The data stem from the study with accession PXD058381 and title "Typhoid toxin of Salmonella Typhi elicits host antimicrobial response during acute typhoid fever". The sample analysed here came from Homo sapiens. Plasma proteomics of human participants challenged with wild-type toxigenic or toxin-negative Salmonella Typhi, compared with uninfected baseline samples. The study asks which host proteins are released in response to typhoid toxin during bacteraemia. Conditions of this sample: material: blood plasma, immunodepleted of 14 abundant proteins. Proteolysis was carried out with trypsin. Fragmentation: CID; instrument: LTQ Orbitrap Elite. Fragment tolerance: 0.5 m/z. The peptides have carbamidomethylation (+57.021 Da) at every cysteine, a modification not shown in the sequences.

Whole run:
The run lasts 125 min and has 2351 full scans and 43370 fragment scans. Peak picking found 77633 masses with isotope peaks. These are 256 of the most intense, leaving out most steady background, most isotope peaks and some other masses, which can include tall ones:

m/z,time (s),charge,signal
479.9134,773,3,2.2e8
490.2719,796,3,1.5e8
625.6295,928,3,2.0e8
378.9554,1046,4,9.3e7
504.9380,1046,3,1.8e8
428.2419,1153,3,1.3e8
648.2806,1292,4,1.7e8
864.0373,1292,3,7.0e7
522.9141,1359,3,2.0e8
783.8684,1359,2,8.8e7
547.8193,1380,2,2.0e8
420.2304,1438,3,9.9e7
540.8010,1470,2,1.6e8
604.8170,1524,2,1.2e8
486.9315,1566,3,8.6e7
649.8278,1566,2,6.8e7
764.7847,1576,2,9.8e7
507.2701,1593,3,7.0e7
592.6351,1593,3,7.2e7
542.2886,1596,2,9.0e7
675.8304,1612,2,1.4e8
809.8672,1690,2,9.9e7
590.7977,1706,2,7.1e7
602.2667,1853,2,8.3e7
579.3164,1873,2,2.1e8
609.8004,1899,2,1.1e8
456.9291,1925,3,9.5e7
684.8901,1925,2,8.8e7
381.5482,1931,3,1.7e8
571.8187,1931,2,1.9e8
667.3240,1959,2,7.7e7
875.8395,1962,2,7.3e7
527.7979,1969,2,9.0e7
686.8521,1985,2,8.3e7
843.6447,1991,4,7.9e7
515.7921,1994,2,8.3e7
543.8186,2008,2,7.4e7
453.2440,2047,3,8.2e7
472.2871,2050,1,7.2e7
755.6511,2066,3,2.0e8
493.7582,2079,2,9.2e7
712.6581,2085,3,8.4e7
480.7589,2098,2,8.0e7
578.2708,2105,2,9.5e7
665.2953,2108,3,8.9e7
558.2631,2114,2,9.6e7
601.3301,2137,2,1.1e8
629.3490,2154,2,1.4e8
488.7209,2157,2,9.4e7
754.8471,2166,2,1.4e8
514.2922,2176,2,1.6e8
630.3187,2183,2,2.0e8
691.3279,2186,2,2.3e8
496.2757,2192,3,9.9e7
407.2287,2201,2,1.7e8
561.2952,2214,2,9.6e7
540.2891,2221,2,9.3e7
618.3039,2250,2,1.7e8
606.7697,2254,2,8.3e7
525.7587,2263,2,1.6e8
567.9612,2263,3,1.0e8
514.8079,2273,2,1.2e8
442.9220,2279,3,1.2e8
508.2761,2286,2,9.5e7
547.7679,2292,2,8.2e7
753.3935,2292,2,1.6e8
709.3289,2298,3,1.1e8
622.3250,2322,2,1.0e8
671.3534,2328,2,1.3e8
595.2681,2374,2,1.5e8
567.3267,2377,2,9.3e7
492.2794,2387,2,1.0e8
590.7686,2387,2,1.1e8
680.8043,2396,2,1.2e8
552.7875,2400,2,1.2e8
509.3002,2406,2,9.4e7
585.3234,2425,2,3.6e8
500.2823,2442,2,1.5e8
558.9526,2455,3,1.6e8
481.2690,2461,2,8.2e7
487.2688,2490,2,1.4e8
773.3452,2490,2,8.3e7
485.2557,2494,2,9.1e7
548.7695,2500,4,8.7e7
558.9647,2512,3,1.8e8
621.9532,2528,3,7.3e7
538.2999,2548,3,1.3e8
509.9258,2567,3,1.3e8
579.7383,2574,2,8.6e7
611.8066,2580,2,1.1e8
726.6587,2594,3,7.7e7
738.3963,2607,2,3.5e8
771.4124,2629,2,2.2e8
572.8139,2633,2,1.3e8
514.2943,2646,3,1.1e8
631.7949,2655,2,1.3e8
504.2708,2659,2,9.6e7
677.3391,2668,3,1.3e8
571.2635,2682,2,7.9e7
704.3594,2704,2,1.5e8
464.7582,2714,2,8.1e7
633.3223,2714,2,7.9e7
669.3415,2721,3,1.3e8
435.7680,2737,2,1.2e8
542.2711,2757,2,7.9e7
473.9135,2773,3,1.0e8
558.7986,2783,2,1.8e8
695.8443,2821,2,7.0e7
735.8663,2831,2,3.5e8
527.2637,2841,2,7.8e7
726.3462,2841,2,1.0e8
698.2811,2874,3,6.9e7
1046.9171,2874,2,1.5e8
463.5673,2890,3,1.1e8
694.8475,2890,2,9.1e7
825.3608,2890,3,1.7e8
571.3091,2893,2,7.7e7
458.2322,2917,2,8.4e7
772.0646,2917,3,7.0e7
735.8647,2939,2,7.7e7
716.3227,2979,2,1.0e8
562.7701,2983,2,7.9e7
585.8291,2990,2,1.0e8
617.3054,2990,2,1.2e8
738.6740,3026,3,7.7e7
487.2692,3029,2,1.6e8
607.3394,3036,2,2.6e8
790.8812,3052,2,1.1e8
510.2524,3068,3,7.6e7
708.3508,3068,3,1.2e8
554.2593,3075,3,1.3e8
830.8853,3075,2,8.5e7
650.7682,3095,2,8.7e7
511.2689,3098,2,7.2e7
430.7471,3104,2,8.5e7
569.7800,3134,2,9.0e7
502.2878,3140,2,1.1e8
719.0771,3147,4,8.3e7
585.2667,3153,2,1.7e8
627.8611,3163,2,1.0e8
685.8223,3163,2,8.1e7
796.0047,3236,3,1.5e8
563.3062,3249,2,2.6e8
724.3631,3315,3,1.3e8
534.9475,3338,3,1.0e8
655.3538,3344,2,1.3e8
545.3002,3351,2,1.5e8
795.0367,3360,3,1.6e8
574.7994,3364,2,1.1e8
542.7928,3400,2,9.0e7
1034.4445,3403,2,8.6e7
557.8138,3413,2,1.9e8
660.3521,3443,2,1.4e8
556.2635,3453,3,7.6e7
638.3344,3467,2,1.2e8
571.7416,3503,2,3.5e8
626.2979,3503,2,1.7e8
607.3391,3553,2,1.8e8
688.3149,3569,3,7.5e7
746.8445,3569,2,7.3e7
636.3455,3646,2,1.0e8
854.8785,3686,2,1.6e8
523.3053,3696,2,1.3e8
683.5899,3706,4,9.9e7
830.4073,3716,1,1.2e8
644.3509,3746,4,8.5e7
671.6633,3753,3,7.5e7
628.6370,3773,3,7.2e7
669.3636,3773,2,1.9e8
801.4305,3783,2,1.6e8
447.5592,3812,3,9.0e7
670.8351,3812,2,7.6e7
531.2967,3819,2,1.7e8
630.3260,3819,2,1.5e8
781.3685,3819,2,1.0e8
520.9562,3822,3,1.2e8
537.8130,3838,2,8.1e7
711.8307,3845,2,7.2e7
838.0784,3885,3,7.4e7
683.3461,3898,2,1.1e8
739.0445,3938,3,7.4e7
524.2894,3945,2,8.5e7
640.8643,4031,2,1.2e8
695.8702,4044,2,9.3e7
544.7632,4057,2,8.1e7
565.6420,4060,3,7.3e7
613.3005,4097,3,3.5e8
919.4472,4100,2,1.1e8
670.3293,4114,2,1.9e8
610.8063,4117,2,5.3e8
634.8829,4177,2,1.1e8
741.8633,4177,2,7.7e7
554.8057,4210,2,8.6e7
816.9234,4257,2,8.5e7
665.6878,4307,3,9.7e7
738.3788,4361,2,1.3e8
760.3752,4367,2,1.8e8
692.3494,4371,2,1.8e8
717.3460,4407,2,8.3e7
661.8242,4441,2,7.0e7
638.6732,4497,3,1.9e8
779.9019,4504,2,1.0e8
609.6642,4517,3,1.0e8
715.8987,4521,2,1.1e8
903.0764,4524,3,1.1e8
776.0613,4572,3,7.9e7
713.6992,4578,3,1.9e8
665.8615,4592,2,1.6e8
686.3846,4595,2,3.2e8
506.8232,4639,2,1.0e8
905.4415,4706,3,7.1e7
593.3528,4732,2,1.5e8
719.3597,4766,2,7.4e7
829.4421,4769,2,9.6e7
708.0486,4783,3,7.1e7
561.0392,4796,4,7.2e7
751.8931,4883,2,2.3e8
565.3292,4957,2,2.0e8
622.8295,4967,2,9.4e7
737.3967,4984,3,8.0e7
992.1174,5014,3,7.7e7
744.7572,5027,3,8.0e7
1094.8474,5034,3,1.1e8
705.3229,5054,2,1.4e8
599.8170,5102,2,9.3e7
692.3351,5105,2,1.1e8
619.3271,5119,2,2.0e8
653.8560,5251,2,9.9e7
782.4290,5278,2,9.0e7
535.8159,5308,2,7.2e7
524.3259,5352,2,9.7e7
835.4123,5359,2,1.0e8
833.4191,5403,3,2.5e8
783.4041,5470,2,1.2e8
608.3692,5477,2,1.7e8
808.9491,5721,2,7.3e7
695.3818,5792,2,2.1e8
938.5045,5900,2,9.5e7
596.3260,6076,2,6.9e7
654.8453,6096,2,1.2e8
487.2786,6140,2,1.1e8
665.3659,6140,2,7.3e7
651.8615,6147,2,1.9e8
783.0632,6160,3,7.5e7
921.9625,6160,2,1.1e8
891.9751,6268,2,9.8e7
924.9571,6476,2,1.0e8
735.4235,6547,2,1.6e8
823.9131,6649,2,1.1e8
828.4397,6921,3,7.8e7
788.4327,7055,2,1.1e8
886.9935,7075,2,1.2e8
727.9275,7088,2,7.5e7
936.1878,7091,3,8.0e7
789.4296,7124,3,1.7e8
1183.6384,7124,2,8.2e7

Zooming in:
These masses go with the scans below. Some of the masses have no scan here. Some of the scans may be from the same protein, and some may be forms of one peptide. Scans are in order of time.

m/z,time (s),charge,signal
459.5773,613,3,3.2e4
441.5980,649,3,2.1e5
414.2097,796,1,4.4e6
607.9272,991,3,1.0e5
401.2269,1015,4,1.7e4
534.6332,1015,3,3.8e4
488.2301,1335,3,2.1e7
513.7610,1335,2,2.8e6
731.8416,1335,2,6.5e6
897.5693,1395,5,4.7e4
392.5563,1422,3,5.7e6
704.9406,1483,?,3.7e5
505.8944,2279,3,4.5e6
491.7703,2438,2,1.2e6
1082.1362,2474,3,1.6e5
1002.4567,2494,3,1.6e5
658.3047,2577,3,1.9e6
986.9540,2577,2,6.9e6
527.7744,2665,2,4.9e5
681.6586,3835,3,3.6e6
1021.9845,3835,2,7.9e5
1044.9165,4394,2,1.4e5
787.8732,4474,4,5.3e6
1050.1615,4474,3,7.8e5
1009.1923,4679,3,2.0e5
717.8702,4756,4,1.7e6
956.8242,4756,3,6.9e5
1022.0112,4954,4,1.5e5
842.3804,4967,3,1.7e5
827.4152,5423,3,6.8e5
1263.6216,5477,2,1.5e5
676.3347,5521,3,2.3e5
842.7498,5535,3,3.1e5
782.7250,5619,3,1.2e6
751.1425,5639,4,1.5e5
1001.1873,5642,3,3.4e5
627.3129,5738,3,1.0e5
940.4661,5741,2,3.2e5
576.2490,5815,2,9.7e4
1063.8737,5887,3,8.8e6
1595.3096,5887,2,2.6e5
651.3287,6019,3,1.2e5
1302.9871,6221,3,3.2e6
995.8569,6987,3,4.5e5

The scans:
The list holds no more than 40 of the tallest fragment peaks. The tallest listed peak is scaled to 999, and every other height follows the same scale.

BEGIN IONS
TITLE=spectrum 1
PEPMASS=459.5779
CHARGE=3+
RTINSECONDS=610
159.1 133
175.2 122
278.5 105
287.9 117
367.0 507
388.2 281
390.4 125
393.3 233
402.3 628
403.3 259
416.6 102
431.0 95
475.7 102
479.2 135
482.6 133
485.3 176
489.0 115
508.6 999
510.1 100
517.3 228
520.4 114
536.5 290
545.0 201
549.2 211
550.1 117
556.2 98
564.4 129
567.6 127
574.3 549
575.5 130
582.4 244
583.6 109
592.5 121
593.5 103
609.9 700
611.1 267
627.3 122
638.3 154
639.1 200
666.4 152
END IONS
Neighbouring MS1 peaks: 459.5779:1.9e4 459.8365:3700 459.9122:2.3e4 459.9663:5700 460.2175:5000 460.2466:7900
Assigned peaks:
159.1 → b2
175.2 → y1
402.3 → y3
431.0 → b8^2
517.3 → y4
536.5 → y9^2
574.3 → y5
575.5 → y5 M+1
609.9 → y10^2
638.3 → y11^2
666.4 → b6
Suggested sequence: TGFRFGHGDKVR (confident, 99%)
From: Complement C2 (C2, P06681)

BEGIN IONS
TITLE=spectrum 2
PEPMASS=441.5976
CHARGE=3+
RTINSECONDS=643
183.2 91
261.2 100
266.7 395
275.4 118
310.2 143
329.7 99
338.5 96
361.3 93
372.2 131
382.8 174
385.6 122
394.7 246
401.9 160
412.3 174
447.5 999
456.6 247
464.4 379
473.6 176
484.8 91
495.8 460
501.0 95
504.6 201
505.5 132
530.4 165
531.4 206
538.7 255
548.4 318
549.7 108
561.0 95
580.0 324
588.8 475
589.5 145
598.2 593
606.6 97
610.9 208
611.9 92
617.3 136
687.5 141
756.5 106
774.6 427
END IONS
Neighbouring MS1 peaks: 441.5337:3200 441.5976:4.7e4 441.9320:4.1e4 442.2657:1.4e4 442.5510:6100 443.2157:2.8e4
Assigned peaks:
275.4 → b5^2
338.5 → b7-H2O^2
361.3 → y3
412.3 → b4
456.6 → y9^2
531.4 → y5
538.7 → b11^2
548.4 → y11^2
580.0 → b12-H2O^2
588.8 → b12^2
598.2 → y12^2
687.5 → y7
774.6 → y8
Suggested sequence: KVSPHSGVVALTK (confident, 99%)
From: Isoform C of Fibulin-1 (FBLN1, P23142-4)

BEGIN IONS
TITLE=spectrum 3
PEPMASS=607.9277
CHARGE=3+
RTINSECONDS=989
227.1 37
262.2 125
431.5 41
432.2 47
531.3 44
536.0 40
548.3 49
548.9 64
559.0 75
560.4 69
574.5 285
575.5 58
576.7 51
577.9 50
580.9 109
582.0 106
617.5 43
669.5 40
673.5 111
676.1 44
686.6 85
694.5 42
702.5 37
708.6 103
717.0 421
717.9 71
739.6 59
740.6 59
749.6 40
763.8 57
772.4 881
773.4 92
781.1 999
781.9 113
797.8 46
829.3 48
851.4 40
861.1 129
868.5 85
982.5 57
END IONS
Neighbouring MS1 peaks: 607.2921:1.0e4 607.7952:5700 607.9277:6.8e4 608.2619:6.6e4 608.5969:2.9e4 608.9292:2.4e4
Assigned peaks:
262.2 → b2
432.2 → y3
548.3 → y8^2
574.5 → y13^3 or y4-H2O
673.5 → y10^2
717.0 → y11^2
739.6 → y5
781.1 → y12^2
851.4 → y6-NH3
861.1 → y13^2
868.5 → y6
982.5 → y7
Suggested sequence: TCQSLHINEM[+15.9949]CQER (confident, 99%)
From: von Willebrand factor (VWF, P04275)

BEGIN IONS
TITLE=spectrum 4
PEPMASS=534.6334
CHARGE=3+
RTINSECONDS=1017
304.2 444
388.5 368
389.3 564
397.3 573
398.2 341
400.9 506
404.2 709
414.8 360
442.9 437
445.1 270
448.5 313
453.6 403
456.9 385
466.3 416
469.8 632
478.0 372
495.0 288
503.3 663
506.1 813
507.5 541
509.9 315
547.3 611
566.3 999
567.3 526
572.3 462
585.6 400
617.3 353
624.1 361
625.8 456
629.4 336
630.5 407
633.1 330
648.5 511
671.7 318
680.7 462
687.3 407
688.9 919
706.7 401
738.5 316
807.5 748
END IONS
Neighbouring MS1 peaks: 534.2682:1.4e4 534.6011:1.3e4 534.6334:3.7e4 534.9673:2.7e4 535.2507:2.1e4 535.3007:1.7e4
Assigned peaks:
304.2 → y2
445.1 → y7-NH3^2
453.6 → y7^2
478.0 → b8^2
509.9 → y8^2
547.3 → y4
566.3 → y9^2
585.6 → b10^2
617.3 → y10^2
648.5 → y5
Suggested sequence: QIKTLIEKTNEER (confident, 99%)
From: Clusterin (CLU, P10909)

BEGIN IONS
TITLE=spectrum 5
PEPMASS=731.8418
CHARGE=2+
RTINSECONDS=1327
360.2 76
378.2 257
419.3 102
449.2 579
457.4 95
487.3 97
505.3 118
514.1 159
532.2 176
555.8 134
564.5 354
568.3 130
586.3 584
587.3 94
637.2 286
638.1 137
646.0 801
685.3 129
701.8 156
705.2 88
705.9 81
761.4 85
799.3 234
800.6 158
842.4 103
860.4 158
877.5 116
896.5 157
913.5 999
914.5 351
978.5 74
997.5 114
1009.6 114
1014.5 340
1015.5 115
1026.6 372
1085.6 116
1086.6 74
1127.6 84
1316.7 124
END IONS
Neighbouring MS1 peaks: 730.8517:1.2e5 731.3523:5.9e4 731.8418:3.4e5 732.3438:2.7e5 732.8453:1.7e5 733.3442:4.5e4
Assigned peaks:
360.2 → y3-H2O
378.2 → y3
419.3 → b4-H2O
449.2 → y4
457.4 → y8^2
514.1 → y9^2
532.2 → b5-H2O
564.5 → y10^2
568.3 → y5-H2O
586.3 → y5
587.3 → y5 M+1
646.0 → y11^2
685.3 → y6
761.4 → b7-NH3
799.3 → y7
860.4 → b8-NH3
877.5 → b8
896.5 → y8-NH3
913.5 → y8
914.5 → y8 M+1
997.5 → b9-NH3
1009.6 → y9-NH3
1014.5 → b9
1015.5 → b9 M+1
1026.6 → y9
1085.6 → b10
1086.6 → b10 M+1
1127.6 → y10
1316.7 → b12
Suggested sequence: GDYTLNNVHACAK (confident, 99%)
From: Complement component C8 beta chain (C8B, P07358)

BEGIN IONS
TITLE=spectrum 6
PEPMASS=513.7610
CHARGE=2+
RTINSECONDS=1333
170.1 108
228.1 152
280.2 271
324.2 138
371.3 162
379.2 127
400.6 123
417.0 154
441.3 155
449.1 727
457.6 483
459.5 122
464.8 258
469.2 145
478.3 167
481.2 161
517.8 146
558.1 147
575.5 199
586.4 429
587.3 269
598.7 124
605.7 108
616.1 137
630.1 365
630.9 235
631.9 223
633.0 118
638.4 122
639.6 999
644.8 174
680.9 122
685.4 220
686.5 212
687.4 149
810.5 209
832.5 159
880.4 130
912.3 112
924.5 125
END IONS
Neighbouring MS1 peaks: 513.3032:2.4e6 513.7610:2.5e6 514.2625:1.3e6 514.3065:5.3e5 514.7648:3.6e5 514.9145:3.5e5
Relative to scan 5, this peptide measures about 436.16 Da lighter. The two peak together, so the shorter may have broken off the longer in the ion source. The peaks in common include scan 5's y4, y5, y6 and y8^2. Shifted by that mass: scan 5's b8 to 441.3 (b4 here), b12 to 880.4 (b8 here).
Assigned peaks:
228.1 → b2
324.2 → b3-H2O
441.3 → b4
449.1 → y4
457.6 → y8^2
586.4 → y5
685.4 → y6
880.4 → b8
Suggested sequence: LNNVHACAK (confident, 99%)
From: Complement component C8 beta chain (C8B, P07358)

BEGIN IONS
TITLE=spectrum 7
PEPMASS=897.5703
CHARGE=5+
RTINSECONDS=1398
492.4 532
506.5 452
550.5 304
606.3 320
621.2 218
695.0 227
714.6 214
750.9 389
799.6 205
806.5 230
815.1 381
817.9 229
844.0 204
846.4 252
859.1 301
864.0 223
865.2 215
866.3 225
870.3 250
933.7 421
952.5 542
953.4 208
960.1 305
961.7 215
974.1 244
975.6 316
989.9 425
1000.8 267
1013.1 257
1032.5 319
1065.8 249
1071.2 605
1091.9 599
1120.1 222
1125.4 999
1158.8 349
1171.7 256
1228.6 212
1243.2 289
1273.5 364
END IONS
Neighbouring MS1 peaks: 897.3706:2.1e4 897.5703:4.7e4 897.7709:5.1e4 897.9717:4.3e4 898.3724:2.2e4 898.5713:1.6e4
Assigned peaks:
506.5 → b9^2
550.5 → y5
606.3 → b4
621.2 → y6
695.0 → y13^2
799.6 → b7-H2O
815.1 → b14^2
846.4 → a8 or b23^3
933.7 → y25^3
974.1 → y17^2
1091.9 → y29^3
1125.4 → y30^3
1171.7 → y20^2
1273.5 → y12
Suggested sequence: RCECGPGGHVTCQEGAACGPHEECRLEDGVQACHATGCGR picked at isotope +1 (leaning, 75%)
From: IgGFc-binding protein (FCGBP, Q9Y6R7), if the peptide is right

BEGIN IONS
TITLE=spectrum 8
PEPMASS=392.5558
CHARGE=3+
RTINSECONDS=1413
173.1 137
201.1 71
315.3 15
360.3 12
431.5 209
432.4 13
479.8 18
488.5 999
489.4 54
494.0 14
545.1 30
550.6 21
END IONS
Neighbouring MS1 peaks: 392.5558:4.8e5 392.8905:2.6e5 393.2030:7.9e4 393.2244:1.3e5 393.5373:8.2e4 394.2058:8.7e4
Assigned peaks:
173.1 → a2
201.1 → b2
360.3 → y3
488.5 → y4 or y8^2
545.1 → y9^2
Suggested sequence: SIMENLKGRK (fairly confident, 90%)
From: Cilia- and flagella-associated protein 46 (CFAP46, Q8IYW2)

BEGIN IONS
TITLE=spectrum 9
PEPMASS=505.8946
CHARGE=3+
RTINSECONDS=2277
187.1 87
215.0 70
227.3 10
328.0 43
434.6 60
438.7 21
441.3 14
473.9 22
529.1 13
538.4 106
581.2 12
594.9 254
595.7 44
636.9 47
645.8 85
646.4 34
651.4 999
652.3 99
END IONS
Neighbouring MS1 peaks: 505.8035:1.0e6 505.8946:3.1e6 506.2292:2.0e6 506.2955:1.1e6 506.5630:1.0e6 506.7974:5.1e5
Assigned peaks:
187.1 → a2
215.0 → b2
441.3 → b4
473.9 → y8^2
538.4 → y9^2
651.4 → y11^2
Suggested sequence: LTPEEMMDSSTFK (fairly confident, 90%)
From: Nipped-B-like protein (NIPBL, Q6KC79)

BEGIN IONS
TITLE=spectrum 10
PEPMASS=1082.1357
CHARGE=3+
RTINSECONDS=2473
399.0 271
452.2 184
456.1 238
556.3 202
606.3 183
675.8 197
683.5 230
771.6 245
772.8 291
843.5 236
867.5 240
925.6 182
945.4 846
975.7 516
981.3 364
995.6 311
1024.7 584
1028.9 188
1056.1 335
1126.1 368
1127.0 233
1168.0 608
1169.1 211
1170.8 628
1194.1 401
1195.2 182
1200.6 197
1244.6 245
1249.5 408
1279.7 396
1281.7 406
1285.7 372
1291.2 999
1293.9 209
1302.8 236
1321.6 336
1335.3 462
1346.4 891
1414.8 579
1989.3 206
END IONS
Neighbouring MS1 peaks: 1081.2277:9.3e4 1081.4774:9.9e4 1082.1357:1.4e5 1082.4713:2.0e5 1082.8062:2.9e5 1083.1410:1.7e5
Assigned peaks: none made
Suggested sequence: unassigned

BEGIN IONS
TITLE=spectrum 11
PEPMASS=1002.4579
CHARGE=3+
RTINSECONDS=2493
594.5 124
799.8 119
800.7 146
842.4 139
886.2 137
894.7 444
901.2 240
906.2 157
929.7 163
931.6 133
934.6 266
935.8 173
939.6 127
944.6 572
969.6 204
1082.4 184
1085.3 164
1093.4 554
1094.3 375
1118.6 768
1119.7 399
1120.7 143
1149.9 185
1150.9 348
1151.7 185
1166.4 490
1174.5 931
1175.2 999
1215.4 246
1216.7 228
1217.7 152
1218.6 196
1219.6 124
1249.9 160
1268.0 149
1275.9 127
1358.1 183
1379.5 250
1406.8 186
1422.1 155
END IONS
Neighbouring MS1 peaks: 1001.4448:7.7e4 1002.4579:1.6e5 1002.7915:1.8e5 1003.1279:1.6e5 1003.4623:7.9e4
Assigned peaks:
594.5 → y5
799.8 → b14^2
842.4 → b7
894.7 → y17^2
934.6 → y9
935.8 → y9 M+1
939.6 → y25^3
1082.4 → y20^2
1093.4 → b20^2
1118.6 → y11
1119.7 → y11 M+1
1149.9 → b21^2
1150.9 → y21^2
1215.4 → y22^2
1249.9 → b23^2
1379.5 → b25^2
1406.8 → y13
Suggested sequence: GMVCQEHSCKPGQVCQPSGGILSCVTK picked at isotope +1 (tentative, 55%); GMVCQEHSCKPGQVCQ[+0.9840]PSGGILSCVTK (doubtful, 15%); GMVCQEHSCKPGQ[+0.9840]VCQPSGGILSCVTK (doubtful, 10%)
From: IgGFc-binding protein (FCGBP, Q9Y6R7)

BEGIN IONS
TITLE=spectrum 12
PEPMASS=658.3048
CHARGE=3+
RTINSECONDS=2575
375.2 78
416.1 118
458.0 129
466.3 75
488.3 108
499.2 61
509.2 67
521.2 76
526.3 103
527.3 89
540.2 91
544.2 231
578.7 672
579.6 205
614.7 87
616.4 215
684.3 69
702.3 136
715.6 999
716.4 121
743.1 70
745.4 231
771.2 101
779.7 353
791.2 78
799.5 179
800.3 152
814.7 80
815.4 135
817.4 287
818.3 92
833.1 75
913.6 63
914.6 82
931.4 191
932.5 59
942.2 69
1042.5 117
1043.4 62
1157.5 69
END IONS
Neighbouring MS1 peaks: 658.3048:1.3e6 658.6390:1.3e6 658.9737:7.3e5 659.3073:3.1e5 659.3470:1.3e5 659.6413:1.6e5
Assigned peaks:
375.2 → y3
416.1 → b5
458.0 → b10^2
466.3 → y7^2
488.3 → y4
526.3 → b6-H2O
544.2 → b6
578.7 → y9^2
614.7 → b12^2
616.4 → y5
684.3 → b8-H2O
702.3 → b8
715.6 → y12^2
745.4 → y6
779.7 → y13^2
814.7 → y14^2
817.4 → b9
818.3 → b9 M+1
931.4 → y7
932.5 → y7 M+1
1042.5 → b11 or y8-NH3
Suggested sequence: GGETAQSADPQWEQLNNK (confident, 99%)
From: Heparin cofactor 2 (SERPIND1, P05546)

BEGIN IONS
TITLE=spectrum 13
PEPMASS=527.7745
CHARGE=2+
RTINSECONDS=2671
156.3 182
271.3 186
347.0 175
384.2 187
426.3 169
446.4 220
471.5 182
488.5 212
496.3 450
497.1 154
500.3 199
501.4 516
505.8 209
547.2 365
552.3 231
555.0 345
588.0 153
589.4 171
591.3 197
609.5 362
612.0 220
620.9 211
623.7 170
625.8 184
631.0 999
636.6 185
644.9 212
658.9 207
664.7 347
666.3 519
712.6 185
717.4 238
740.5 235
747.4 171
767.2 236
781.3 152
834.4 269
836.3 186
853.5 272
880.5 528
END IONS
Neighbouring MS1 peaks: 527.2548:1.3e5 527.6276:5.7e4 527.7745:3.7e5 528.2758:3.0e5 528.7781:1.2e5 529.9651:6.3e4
Assigned peaks:
271.3 → a2 or y2-NH3
446.4 → b3
552.3 → y4
591.3 → y5-H2O
609.5 → y5
666.3 → b5
767.2 → b6
853.5 → y7-NH3
880.5 → b7
Suggested sequence: [+27.9949]-RNFGYTLR (leaning, 65%)
From: Heparin cofactor 2 (SERPIND1, P05546), if the peptide is right

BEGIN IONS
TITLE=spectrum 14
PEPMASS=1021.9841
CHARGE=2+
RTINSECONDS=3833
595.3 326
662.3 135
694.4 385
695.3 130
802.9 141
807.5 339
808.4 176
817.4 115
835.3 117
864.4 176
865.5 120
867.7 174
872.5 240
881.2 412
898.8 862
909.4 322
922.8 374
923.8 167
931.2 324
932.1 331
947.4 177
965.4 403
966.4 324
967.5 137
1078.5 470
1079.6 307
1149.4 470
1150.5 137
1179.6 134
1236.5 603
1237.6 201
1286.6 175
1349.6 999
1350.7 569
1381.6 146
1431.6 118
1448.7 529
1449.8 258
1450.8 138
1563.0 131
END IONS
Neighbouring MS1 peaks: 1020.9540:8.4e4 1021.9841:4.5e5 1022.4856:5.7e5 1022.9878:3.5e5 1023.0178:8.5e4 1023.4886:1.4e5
Assigned peaks:
595.3 → b5
662.3 → y6
694.4 → b6
695.3 → b6 M+1
807.5 → b7
808.4 → b7 M+1
864.4 → y8
865.5 → y8 M+1
881.2 → b17^2
898.8 → y17^2
947.4 → b9-H2O or y9-H2O
965.4 → y9
1078.5 → y10
1079.6 → y10 M+1
1149.4 → y11
1150.5 → y11 M+1
1179.6 → b11
1236.5 → y12
1237.6 → y12 M+1
1349.6 → y13
1350.7 → y13 M+1
1381.6 → b13
1431.6 → y14-NH3
1448.7 → y14
1449.8 → y14 M+1
Suggested sequence: CSPHLVLSALTSDNHGATY (confident, 99%)
From: Hemopexin (HPX, P02790)

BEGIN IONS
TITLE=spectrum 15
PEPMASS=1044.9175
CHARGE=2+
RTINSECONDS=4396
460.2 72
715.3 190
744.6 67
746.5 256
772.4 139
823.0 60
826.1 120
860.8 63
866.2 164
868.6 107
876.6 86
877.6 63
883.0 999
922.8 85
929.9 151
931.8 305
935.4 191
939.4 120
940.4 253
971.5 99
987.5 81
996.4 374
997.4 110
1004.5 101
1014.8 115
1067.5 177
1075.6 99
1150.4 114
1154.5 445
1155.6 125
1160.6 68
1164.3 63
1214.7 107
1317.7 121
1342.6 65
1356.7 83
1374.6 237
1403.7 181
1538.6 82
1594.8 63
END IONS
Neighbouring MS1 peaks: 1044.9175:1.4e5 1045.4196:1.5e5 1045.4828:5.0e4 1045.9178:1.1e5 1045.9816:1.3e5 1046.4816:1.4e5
Assigned peaks:
715.3 → b6
744.6 → y14^2
772.4 → b7
931.8 → y17^2
935.4 → b8
939.4 → y8
971.5 → y18-H2O^2
996.4 → y9
997.4 → y9 M+1
1067.5 → y10
1075.6 → b10-H2O
1150.4 → b11
1154.5 → y11
1155.6 → y11 M+1
1317.7 → y12
1356.7 → y13-H2O
1374.6 → y13
1538.6 → b14
Suggested sequence: ED[-18.0106]SCQLGYSAGPCMGMTSR (tentative, 60%); EDS[-18.0106]CQLGYSAGPCMGMTSR (doubtful, 15%); E[-18.0106]DSCQLGYSAGPCMGMTSR (doubtful, 10%)
The fragments leave the site open.
From: Protein AMBP (AMBP, P02760)

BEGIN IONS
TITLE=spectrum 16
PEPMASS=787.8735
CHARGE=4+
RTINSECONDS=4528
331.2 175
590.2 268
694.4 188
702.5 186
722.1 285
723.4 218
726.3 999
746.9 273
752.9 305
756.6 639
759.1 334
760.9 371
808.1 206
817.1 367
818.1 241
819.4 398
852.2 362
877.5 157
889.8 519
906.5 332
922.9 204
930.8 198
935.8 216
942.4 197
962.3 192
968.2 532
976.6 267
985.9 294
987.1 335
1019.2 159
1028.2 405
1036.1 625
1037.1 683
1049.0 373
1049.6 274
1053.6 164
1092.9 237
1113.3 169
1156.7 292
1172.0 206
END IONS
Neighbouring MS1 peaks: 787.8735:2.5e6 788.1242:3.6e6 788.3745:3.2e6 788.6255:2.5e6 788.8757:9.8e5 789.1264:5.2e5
Assigned peaks:
331.2 → y4^2
590.2 → y15^3 or b11^2
694.4 → b6
759.1 → y13^2
808.1 → b15-H2O^2
817.1 → b15^2
819.4 → y6
852.2 → y23^3
889.8 → y24^3
906.5 → y7
922.9 → b18-NH3^2 or b18-H2O^2
935.8 → y25^3
942.4 → y16^2
968.2 → y26^3
976.6 → y17-H2O^2
985.9 → y17^2
1036.1 → y18^2
1049.0 → b20^2
1053.6 → y8
1092.9 → y19^2
1113.3 → b21-H2O^2
1156.7 → b22-H2O^2
1172.0 → y21^2
Suggested sequence: CSPHLVLSALTSDNHGATYAFSGTHYWR (confident, 99%)
From: Hemopexin (HPX, P02790)

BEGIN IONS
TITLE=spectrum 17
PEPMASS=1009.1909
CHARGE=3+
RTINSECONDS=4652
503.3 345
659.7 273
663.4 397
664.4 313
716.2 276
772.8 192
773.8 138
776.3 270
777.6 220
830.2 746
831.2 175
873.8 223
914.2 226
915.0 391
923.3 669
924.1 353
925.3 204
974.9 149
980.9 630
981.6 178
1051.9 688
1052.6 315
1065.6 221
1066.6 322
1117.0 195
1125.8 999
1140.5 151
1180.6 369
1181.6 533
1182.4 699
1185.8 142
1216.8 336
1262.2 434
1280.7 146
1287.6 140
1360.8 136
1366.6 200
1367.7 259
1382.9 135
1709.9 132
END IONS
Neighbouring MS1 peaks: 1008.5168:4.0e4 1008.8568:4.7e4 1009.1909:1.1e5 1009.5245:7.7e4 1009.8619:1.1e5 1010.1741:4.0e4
Assigned peaks: none made
Suggested sequence: unknown

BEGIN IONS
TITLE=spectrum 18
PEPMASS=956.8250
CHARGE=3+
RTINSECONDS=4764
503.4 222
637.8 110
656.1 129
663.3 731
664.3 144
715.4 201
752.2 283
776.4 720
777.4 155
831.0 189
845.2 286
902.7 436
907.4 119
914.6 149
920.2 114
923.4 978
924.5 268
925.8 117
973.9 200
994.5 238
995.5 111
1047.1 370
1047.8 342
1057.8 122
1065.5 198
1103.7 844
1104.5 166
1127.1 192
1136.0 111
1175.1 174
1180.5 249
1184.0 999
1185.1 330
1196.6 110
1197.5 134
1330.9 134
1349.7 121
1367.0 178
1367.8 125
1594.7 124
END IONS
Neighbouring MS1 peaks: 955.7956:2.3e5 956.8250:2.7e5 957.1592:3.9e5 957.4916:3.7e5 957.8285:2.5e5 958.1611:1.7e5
Assigned peaks:
503.4 → y5
637.8 → b12^2
663.3 → y6
664.3 → y6 M+1
752.2 → b14^2
776.4 → y7
777.4 → y7 M+1
845.2 → b16^2
902.7 → b17^2
923.4 → y8
924.5 → y8 M+1
973.9 → b19^2
994.5 → y9
995.5 → y9 M+1
1047.1 → b20^2
1065.5 → y10
1103.7 → b21^2
1136.0 → y22^2
1180.5 → y11
1184.0 → b22^2
1594.7 → y15
Suggested sequence: LEKEVGTPHGIILDSVDAAFICPGSSR (fairly confident, 90%)
From: Hemopexin (HPX, P02790)

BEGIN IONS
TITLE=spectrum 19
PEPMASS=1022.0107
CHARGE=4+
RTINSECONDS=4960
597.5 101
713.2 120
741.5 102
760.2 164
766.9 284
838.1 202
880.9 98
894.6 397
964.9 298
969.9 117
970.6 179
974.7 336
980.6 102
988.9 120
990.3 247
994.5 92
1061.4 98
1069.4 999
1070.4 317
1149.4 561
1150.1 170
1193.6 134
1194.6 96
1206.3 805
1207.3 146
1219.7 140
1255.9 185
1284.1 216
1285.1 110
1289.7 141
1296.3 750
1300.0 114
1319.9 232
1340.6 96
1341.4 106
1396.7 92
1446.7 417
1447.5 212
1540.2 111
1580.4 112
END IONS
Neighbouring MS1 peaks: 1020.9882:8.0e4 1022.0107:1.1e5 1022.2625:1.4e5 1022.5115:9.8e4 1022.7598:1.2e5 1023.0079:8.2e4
Assigned peaks:
597.5 → b12^2 or b7
741.5 → y12^2
760.2 → b15^2
766.9 → y19^3
838.1 → b17^2
894.6 → b18^2
970.6 → y16^2
974.7 → b19^2
1069.4 → y18^2
1149.4 → y19^2
1193.6 → b12
1194.6 → b12 M+1
1206.3 → y20^2
1255.9 → y21^2
1284.1 → y22^2
1296.3 → y35^3
1319.9 → y36^3
1340.6 → y23^2
1446.7 → y25^2
1540.2 → y27^2
1580.4 → b30^2
Suggested sequence: KAPDAGGCLHADPDLGVLCPTGCQLQ[+0.9840]EALLQQERPIR (doubtful, 25%); KAPDAGGCLHADPDLGVLCPTGCQLQEALLQQ[+0.9840]ERPIR (doubtful, 20%); KAPDAGGCLHADPDLGVLCPTGCQLQEALLQ[+0.9840]QERPIR (doubtful, 20%); KAPDAGGCLHADPDLGVLCPTGCQ[+0.9840]LQEALLQQERPIR (doubtful, 10%)
The fragments leave the site open.
From: Fibrinogen beta chain (FGB, P02675), if the peptide is right

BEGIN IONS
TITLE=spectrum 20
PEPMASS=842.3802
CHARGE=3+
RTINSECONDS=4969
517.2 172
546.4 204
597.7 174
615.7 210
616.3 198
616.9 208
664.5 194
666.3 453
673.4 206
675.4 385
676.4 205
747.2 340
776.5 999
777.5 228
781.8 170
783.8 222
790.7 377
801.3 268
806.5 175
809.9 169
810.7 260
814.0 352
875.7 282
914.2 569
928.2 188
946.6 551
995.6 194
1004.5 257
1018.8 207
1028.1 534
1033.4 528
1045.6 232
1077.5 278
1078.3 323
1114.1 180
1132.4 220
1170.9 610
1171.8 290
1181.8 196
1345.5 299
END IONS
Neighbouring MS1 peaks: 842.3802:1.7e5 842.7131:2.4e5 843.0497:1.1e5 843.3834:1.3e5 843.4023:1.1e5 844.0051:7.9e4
Assigned peaks:
517.2 → y10^2
546.4 → y5
664.5 → b12-H2O^2
666.3 → b6
673.4 → b12^2
675.4 → y6
676.4 → y6 M+1
747.2 → b13^2
776.5 → y7
777.5 → y7 M+1
790.7 → b14^2
809.9 → b15-H2O^2
875.7 → b16^2
946.6 → y9
1033.4 → y10
1045.6 → b9
1345.5 → b12
Suggested sequence: [+27.9949]-MGIQHAYSENADFSGLTEDNGLK (doubtful, 35%)
From: Thyroxine-binding globulin (SERPINA7, P05543), if the peptide is right

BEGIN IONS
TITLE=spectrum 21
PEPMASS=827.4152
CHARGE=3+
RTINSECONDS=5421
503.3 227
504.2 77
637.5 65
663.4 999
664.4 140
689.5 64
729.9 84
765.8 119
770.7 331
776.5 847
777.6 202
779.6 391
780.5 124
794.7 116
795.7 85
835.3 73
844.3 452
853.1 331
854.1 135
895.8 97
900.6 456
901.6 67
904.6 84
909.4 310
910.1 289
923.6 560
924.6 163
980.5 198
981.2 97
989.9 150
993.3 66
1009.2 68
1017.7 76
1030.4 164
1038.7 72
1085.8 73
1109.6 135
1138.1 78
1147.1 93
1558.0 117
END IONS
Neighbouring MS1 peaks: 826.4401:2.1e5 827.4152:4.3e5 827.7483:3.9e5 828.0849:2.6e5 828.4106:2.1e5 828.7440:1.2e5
Assigned peaks:
503.3 → y5
504.2 → y5 M+1
663.4 → y6
664.4 → y6 M+1
770.7 → b16-H2O^2
776.5 → y7
777.6 → y7 M+1
779.6 → b16^2
844.3 → b17-H2O^2
853.1 → b17^2
900.6 → b18-H2O^2
904.6 → b9
909.4 → b18^2
923.6 → y8
924.6 → y8 M+1
980.5 → b19-H2O^2
989.9 → b19^2
1017.7 → b10
1558.0 → b16
Suggested sequence: EVGTPHGIILDSVD[-18.0106]AAFICPGSSR (doubtful, 15%); EVGTPHGIILD[-18.0106]SVDAAFICPGSSR (doubtful, 15%); EVGTPHGIILDS[-18.0106]VDAAFICPGSSR (doubtful, 5%)
The fragments leave the site open.
From: Hemopexin (HPX, P02790), if the peptide is right

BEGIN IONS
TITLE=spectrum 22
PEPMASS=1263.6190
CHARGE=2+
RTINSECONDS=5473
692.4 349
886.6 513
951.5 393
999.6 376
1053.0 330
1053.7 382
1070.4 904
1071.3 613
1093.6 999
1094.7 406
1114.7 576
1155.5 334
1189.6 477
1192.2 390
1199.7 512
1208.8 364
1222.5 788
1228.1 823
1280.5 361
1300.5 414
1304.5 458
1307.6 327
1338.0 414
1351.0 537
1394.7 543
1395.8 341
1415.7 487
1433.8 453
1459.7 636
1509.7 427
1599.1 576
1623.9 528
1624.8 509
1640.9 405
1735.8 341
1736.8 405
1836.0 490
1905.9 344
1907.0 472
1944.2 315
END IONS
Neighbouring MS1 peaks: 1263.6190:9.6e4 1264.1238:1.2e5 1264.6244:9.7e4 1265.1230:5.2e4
Assigned peaks:
886.6 → b9-H2O
951.5 → y8
999.6 → b10-H2O
1093.6 → y10
1094.7 → y10 M+1
1114.7 → b11-H2O
1307.6 → y12
1394.7 → y13
1395.8 → y13 M+1
1415.7 → b14-H2O
1433.8 → b14
1509.7 → y14
1735.8 → y16
1736.8 → y16 M+1
1836.0 → b18
1905.9 → y18
1907.0 → y18 M+1
Suggested sequence: EVGTPHGIILDSVDAAFICPGS[+27.9949]SR (doubtful, 20%); EVGTPHGIILDSVDAAFICPGSS[+27.9949]R (doubtful, 20%)
The fragments leave the site open.
From: Hemopexin (HPX, P02790), if the peptide is right

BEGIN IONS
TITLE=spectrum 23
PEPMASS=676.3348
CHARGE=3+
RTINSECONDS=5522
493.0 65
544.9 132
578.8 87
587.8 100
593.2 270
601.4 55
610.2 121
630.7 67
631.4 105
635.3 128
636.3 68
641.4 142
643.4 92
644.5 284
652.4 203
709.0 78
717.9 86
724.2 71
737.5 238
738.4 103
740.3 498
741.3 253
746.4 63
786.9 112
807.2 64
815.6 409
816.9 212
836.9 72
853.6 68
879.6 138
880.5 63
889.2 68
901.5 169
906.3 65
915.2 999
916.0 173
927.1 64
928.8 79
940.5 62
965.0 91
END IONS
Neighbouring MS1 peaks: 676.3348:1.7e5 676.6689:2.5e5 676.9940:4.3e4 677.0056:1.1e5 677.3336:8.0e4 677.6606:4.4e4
Assigned peaks:
578.8 → b12-H2O^2
587.8 → b12^2
593.2 → y5
635.3 → b13-H2O^2
644.5 → b13^2
652.4 → y11^2
717.9 → b14^2
724.2 → b8
737.5 → y13^2
740.3 → y6
741.3 → y6 M+1
786.9 → y14^2
815.6 → y15^2
853.6 → y7
879.6 → y16^2
915.2 → y17^2
927.1 → b18^2
940.5 → y8
Suggested sequence: VVAQGVGIPEDSIFTMADR with a sodium ion in place of a proton (+21.982 Da) (unlocalised) (fairly confident, 90%)
From: Protein AMBP (AMBP, P02760)

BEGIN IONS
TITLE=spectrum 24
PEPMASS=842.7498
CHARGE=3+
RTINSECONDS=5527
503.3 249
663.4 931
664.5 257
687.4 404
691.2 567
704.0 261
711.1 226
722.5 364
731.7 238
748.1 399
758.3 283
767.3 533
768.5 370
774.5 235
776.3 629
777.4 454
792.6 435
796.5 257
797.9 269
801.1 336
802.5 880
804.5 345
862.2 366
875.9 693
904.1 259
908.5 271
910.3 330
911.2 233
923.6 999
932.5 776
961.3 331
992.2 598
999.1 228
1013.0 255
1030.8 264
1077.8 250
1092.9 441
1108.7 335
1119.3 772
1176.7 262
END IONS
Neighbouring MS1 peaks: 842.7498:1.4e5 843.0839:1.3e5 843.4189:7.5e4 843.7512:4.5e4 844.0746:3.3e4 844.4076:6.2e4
Assigned peaks:
503.3 → y5
663.4 → y6
664.5 → y6 M+1
731.7 → b14^2
767.3 → b15^2
776.3 → y7
797.9 → y15^2
802.5 → b16^2
875.9 → b17^2
923.6 → y8
932.5 → b9 or b18^2
999.1 → y19-H2O^2
1176.7 → b23^2
Suggested sequence: [+27.9949]-EVGTPHGIILDSVDAAFICPGSSR (doubtful, 35%)
From: Hemopexin (HPX, P02790), if the peptide is right

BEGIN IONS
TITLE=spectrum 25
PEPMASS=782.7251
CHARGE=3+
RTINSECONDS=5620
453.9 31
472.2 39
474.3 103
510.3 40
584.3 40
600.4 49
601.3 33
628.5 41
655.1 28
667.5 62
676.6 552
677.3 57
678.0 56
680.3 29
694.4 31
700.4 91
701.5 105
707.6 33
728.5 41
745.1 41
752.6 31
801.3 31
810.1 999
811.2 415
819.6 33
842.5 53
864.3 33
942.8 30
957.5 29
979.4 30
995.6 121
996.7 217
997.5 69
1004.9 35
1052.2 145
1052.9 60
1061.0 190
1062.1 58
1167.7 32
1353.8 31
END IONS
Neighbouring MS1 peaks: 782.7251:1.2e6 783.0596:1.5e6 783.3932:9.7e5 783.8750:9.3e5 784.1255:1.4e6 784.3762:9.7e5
Assigned peaks: none made
Suggested sequence: no confident match

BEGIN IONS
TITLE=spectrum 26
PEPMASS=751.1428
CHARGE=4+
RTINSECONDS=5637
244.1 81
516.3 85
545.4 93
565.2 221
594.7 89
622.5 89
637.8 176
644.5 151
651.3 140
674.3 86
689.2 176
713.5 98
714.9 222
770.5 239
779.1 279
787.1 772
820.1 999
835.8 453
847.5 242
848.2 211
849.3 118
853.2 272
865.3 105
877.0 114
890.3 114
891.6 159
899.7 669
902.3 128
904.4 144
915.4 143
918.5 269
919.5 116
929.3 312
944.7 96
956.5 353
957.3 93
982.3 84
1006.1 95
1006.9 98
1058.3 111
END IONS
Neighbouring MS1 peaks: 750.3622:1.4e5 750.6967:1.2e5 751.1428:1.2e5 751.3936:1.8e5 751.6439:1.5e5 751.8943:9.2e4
Assigned peaks:
244.1 → y2
545.4 → b5
622.5 → y10^2
637.8 → y16^3
644.5 → b6
779.1 → y13^2
787.1 → y21^3
820.1 → y22^3
835.8 → y14^2
853.2 → y23^3
899.7 → y15^2
944.7 → y25^3
956.5 → y16^2
Suggested sequence: GLFQVVSGGM[+15.9949]VLQLQQGDQVWVEKDPK (confident, 99%)
From: Complement C1q subcomponent subunit A (C1QA, P02745)

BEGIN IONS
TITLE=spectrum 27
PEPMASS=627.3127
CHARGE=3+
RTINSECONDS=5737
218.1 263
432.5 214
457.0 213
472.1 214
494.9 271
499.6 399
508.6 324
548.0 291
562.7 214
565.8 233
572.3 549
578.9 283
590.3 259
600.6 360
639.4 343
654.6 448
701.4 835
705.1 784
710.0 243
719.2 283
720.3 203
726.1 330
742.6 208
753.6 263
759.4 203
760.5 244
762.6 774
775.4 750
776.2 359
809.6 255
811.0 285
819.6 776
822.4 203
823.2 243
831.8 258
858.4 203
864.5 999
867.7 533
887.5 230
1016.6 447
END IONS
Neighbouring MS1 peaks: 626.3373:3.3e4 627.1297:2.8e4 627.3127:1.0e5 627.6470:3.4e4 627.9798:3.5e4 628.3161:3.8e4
Assigned peaks:
218.1 → y2
432.5 → y7^2
472.1 → b4
508.6 → b8^2 or y12^3
572.3 → y5
590.3 → b9^2
639.4 → y10^2
654.6 → b10^2
701.4 → y6
705.1 → y11^2
710.0 → b11-H2O^2
719.2 → b11^2
753.6 → y12-H2O^2
759.4 → b6
762.6 → y12^2
775.4 → b12^2
819.6 → y13^2
831.8 → b13^2
858.4 → b14-H2O^2
864.5 → y7
867.7 → b14^2
887.5 → b7
Suggested sequence: [+27.9949]-TLNDMRQEYEQLIAK (fairly confident, 85%)
From: Keratin, type I cytoskeletal 9 (KRT9, P35527) (or a close relative), a common contaminant

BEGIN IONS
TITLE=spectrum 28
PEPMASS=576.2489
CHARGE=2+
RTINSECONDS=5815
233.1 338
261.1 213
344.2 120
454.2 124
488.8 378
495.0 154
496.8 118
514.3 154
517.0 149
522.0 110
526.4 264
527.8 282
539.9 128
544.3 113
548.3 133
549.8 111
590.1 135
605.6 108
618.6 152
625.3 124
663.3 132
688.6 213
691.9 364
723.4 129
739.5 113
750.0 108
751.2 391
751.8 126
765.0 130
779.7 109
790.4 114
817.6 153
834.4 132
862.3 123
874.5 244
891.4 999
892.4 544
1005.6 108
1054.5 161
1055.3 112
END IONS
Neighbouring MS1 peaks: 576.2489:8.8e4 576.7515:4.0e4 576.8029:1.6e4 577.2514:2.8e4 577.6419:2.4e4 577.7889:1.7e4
Assigned peaks:
233.1 → a2
261.1 → y2 or b2
527.8 → y10^2
663.3 → b6
834.4 → y8 or b8
891.4 → y9
892.4 → y9 M+1
1054.5 → y10
1055.3 → y10 M+1
Suggested sequence: PYGGCQGNGNK (confident, 99%)
From: Protein AMBP (AMBP, P02760)

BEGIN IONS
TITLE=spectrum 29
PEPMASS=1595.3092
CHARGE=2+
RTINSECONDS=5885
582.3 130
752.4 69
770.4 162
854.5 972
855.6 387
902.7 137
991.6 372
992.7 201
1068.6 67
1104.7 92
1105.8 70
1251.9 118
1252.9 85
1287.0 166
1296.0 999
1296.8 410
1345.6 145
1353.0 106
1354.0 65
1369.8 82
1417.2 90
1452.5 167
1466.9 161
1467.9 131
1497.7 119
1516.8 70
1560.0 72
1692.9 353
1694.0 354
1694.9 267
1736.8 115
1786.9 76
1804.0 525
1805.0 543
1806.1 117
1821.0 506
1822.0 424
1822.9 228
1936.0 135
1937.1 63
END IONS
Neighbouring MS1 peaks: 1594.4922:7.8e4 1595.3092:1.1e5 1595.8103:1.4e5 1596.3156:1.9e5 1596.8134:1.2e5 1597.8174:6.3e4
Assigned peaks:
582.3 → b7-H2O
854.5 → y7
855.6 → y7 M+1
991.6 → y8
992.7 → y8 M+1
1068.6 → y18^2
1104.7 → y9
1105.8 → y9 M+1
1251.9 → y10
1252.9 → y10 M+1
1296.0 → y22^2
1345.6 → y23^2
1369.8 → b14
1466.9 → y12
1467.9 → y12 M+1
1497.7 → b15
1692.9 → y14
1694.0 → y14 M+1
1804.0 → y15-NH3
1805.0 → y15-NH3 M+1
1821.0 → y15
1822.0 → y15 M+1
1936.0 → y16
1937.1 → y16 M+1
Suggested sequence: GTEAAAVPEVELSDQPENTFLHPIIQIDR (fairly confident, 90%)
From: Thyroxine-binding globulin (SERPINA7, P05543)

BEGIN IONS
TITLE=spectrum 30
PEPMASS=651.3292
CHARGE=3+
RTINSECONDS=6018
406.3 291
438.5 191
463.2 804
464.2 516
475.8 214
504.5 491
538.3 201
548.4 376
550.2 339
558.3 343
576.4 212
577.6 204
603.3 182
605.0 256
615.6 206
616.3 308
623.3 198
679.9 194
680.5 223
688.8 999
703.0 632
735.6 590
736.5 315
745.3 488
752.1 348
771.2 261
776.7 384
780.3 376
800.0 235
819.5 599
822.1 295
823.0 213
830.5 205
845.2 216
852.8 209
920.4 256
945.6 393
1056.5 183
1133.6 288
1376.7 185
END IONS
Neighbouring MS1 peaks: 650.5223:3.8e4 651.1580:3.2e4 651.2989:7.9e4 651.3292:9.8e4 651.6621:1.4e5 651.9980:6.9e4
Assigned peaks:
463.2 → y4
504.5 → y9^2
558.3 → y5-H2O
576.4 → y5
679.9 → b13-H2O^2
688.8 → b13^2
745.3 → b14^2
945.6 → b9
1376.7 → b13
Suggested sequence: TCLSLLSLGTCLGLACGR (tentative, 60%)
From: Isoform 3 of Inhibitor of nuclear factor kappa-B kinase-interacting protein (IKBIP, Q70UQ0-3), if the peptide is right

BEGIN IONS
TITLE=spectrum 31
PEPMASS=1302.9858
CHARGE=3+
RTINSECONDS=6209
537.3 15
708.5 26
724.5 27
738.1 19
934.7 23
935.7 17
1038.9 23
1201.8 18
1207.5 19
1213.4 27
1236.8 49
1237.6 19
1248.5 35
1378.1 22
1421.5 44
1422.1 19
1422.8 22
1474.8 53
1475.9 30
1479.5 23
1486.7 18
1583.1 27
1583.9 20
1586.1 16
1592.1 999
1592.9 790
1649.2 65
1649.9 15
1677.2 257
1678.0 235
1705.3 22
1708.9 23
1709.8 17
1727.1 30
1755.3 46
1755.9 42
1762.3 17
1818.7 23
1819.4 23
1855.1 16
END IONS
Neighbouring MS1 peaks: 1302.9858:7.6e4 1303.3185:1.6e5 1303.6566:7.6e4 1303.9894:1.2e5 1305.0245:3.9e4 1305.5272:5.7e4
Against scan 23, this peptide measures about 1879.95 Da heavier. Recurring here: that scan's b8. Shifted by that mass, divided by the ion's charge: scan 23's y11^2 to 1592.1 (y28^2 here), y13^2 to 1677.2 (y30^2 here), y14^2 to 1727.1 (y31^2 here), y15^2 to 1755.3 (y32^2 here), y16^2 to 1819.4 (y33^2 here).
Assigned peaks:
708.5 → y6
724.5 → b8
934.7 → y8
935.7 → y8 M+1
1038.9 → y18^2
1213.4 → y33^3
1378.1 → y24^2
1422.8 → b27^2
1479.5 → y26^2
1592.1 → y28^2
1677.2 → y30^2
1705.3 → b32^2
1727.1 → y31^2
1755.3 → y32^2
1818.7 → b34^2
1819.4 → y33^2
Suggested sequence: VVAQGVGIPEDSIFTMADRGECVPGEQ[+0.9840]EPEPILIPR (leaning, 75%)
From: Protein AMBP (AMBP, P02760), if the peptide is right

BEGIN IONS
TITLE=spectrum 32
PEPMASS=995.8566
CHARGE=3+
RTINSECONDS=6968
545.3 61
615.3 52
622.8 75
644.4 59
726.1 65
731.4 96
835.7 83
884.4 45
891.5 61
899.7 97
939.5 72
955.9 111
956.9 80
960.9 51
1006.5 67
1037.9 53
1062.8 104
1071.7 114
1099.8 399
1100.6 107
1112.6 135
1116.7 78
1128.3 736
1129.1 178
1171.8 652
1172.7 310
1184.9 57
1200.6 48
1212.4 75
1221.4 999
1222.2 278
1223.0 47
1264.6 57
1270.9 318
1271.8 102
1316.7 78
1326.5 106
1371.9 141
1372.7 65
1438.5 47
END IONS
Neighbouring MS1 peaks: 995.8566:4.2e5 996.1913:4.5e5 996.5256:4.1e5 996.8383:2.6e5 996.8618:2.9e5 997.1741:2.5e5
Against scan 26, this peptide measures about 15.99 Da lighter. The peaks in common include that scan's b5, b6, y14^2 and y15^2. Shifted by that mass, divided by the ion's charge: scan 26's y25^3 to 939.5.
Assigned peaks:
545.3 → b5
644.4 → b6
731.4 → b7
835.7 → y14^2
899.7 → y15^2
939.5 → y25^3
955.9 → y16^2
1099.8 → y19^2
1128.3 → y20^2
1171.8 → y21^2
1212.4 → y22-H2O^2
1221.4 → y22^2
1270.9 → y23^2
1316.7 → b13
1371.9 → b25^2
Suggested sequence: GLFQVVSGGMVLQLQQGDQVWVEKDPK (fairly confident, 90%)
From: Complement C1q subcomponent subunit A (C1QA, P02745)

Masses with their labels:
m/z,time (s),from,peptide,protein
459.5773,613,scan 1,TGFRFGHGDKVR,C2
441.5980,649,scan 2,KVSPHSGVVALTK,FBLN1
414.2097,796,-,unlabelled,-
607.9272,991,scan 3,TCQSLHINEM[+15.9949]CQER,VWF
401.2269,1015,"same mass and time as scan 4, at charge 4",QIKTLIEKTNEER,CLU
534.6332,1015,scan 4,QIKTLIEKTNEER,CLU
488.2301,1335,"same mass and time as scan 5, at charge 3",GDYTLNNVHACAK,C8B
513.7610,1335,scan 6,LNNVHACAK,C8B
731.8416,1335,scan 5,GDYTLNNVHACAK,C8B
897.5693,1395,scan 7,RCECGPGGHVTCQEGAACGPHEECRLEDGVQACHATGCGR picked at isotope +1 (uncertain),"FCGBP, if the peptide is right"
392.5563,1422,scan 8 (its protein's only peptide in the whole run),SIMENLKGRK,CFAP46 (rests on one peptide)
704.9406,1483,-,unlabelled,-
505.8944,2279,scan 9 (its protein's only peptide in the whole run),LTPEEMMDSSTFK,NIPBL (rests on one peptide)
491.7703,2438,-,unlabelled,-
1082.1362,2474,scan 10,unlabelled,-
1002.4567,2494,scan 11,GMVCQEHSCKPGQVCQPSGGILSCVTK picked at isotope +1 (modification uncertain),FCGBP
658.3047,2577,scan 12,GGETAQSADPQWEQLNNK,SERPIND1
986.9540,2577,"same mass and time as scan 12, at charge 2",GGETAQSADPQWEQLNNK,SERPIND1
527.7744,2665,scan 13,[+27.9949]-RNFGYTLR (uncertain),"SERPIND1, if the peptide is right"
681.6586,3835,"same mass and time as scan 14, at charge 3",CSPHLVLSALTSDNHGATY,HPX
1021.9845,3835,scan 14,CSPHLVLSALTSDNHGATY,HPX
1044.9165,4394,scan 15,ED[-18.0106]SCQLGYSAGPCMGMTSR (site uncertain),AMBP
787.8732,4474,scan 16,CSPHLVLSALTSDNHGATYAFSGTHYWR,HPX
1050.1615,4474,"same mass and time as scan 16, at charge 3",CSPHLVLSALTSDNHGATYAFSGTHYWR,HPX
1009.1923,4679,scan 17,unlabelled,-
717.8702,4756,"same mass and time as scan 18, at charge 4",LEKEVGTPHGIILDSVDAAFICPGSSR,HPX
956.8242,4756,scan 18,LEKEVGTPHGIILDSVDAAFICPGSSR,HPX
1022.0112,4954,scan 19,KAPDAGGCLHADPDLGVLCPTGCQLQ[+0.9840]EALLQQERPIR (only a guess),"FGB, if the peptide is right"
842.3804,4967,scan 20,[+27.9949]-MGIQHAYSENADFSGLTEDNGLK (only a guess),"SERPINA7, if the peptide is right"
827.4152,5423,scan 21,EVGTPHGIILDSVD[-18.0106]AAFICPGSSR (only a guess),"HPX, if the peptide is right"
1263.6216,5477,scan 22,EVGTPHGIILDSVDAAFICPGS[+27.9949]SR (only a guess),"HPX, if the peptide is right"
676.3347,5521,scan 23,"VVAQGVGIPEDSIFTMADR, carrying a sodium ion in place of a proton (+21.982 Da) at an undetermined site",AMBP
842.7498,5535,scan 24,[+27.9949]-EVGTPHGIILDSVDAAFICPGSSR (only a guess),"HPX, if the peptide is right"
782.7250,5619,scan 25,unlabelled,-
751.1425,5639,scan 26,GLFQVVSGGM[+15.9949]VLQLQQGDQVWVEKDPK,C1QA
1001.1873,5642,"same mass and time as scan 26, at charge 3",GLFQVVSGGM[+15.9949]VLQLQQGDQVWVEKDPK,C1QA
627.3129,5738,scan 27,[+27.9949]-TLNDMRQEYEQLIAK,"KRT9 (or a close relative), a contaminant"
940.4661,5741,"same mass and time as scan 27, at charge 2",[+27.9949]-TLNDMRQEYEQLIAK,"KRT9 (or a close relative), a contaminant"
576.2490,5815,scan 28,PYGGCQGNGNK,AMBP
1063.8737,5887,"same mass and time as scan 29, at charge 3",GTEAAAVPEVELSDQPENTFLHPIIQIDR,SERPINA7
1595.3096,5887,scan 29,GTEAAAVPEVELSDQPENTFLHPIIQIDR,SERPINA7
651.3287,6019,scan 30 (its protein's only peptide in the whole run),TCLSLLSLGTCLGLACGR (uncertain),"IKBIP, if the peptide is right (rests on one peptide)"
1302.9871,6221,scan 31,VVAQGVGIPEDSIFTMADRGECVPGEQ[+0.9840]EPEPILIPR (uncertain),"AMBP, if the peptide is right"
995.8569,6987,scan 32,GLFQVVSGGMVLQLQQGDQVWVEKDPK,C1QA

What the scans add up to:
- Scans 5 and 6: 2 peptides of Complement component C8 beta chain (C8B, P07358). These scans cover residues 368-380 of its 591 residues.
- Scans 14, 16 and 18: 3 peptides of Hemopexin (HPX, P02790). These scans cover residues 257-284 and 345-371 of its 462 residues. Scans 21, 22 and 24 may belong here too.
- Scans 15, 23 and 28: 3 peptides of Protein AMBP (AMBP, P02760). These scans cover residues 167-185, 228-246 and 316-326 of its 352 residues. Scan 31 may belong here too.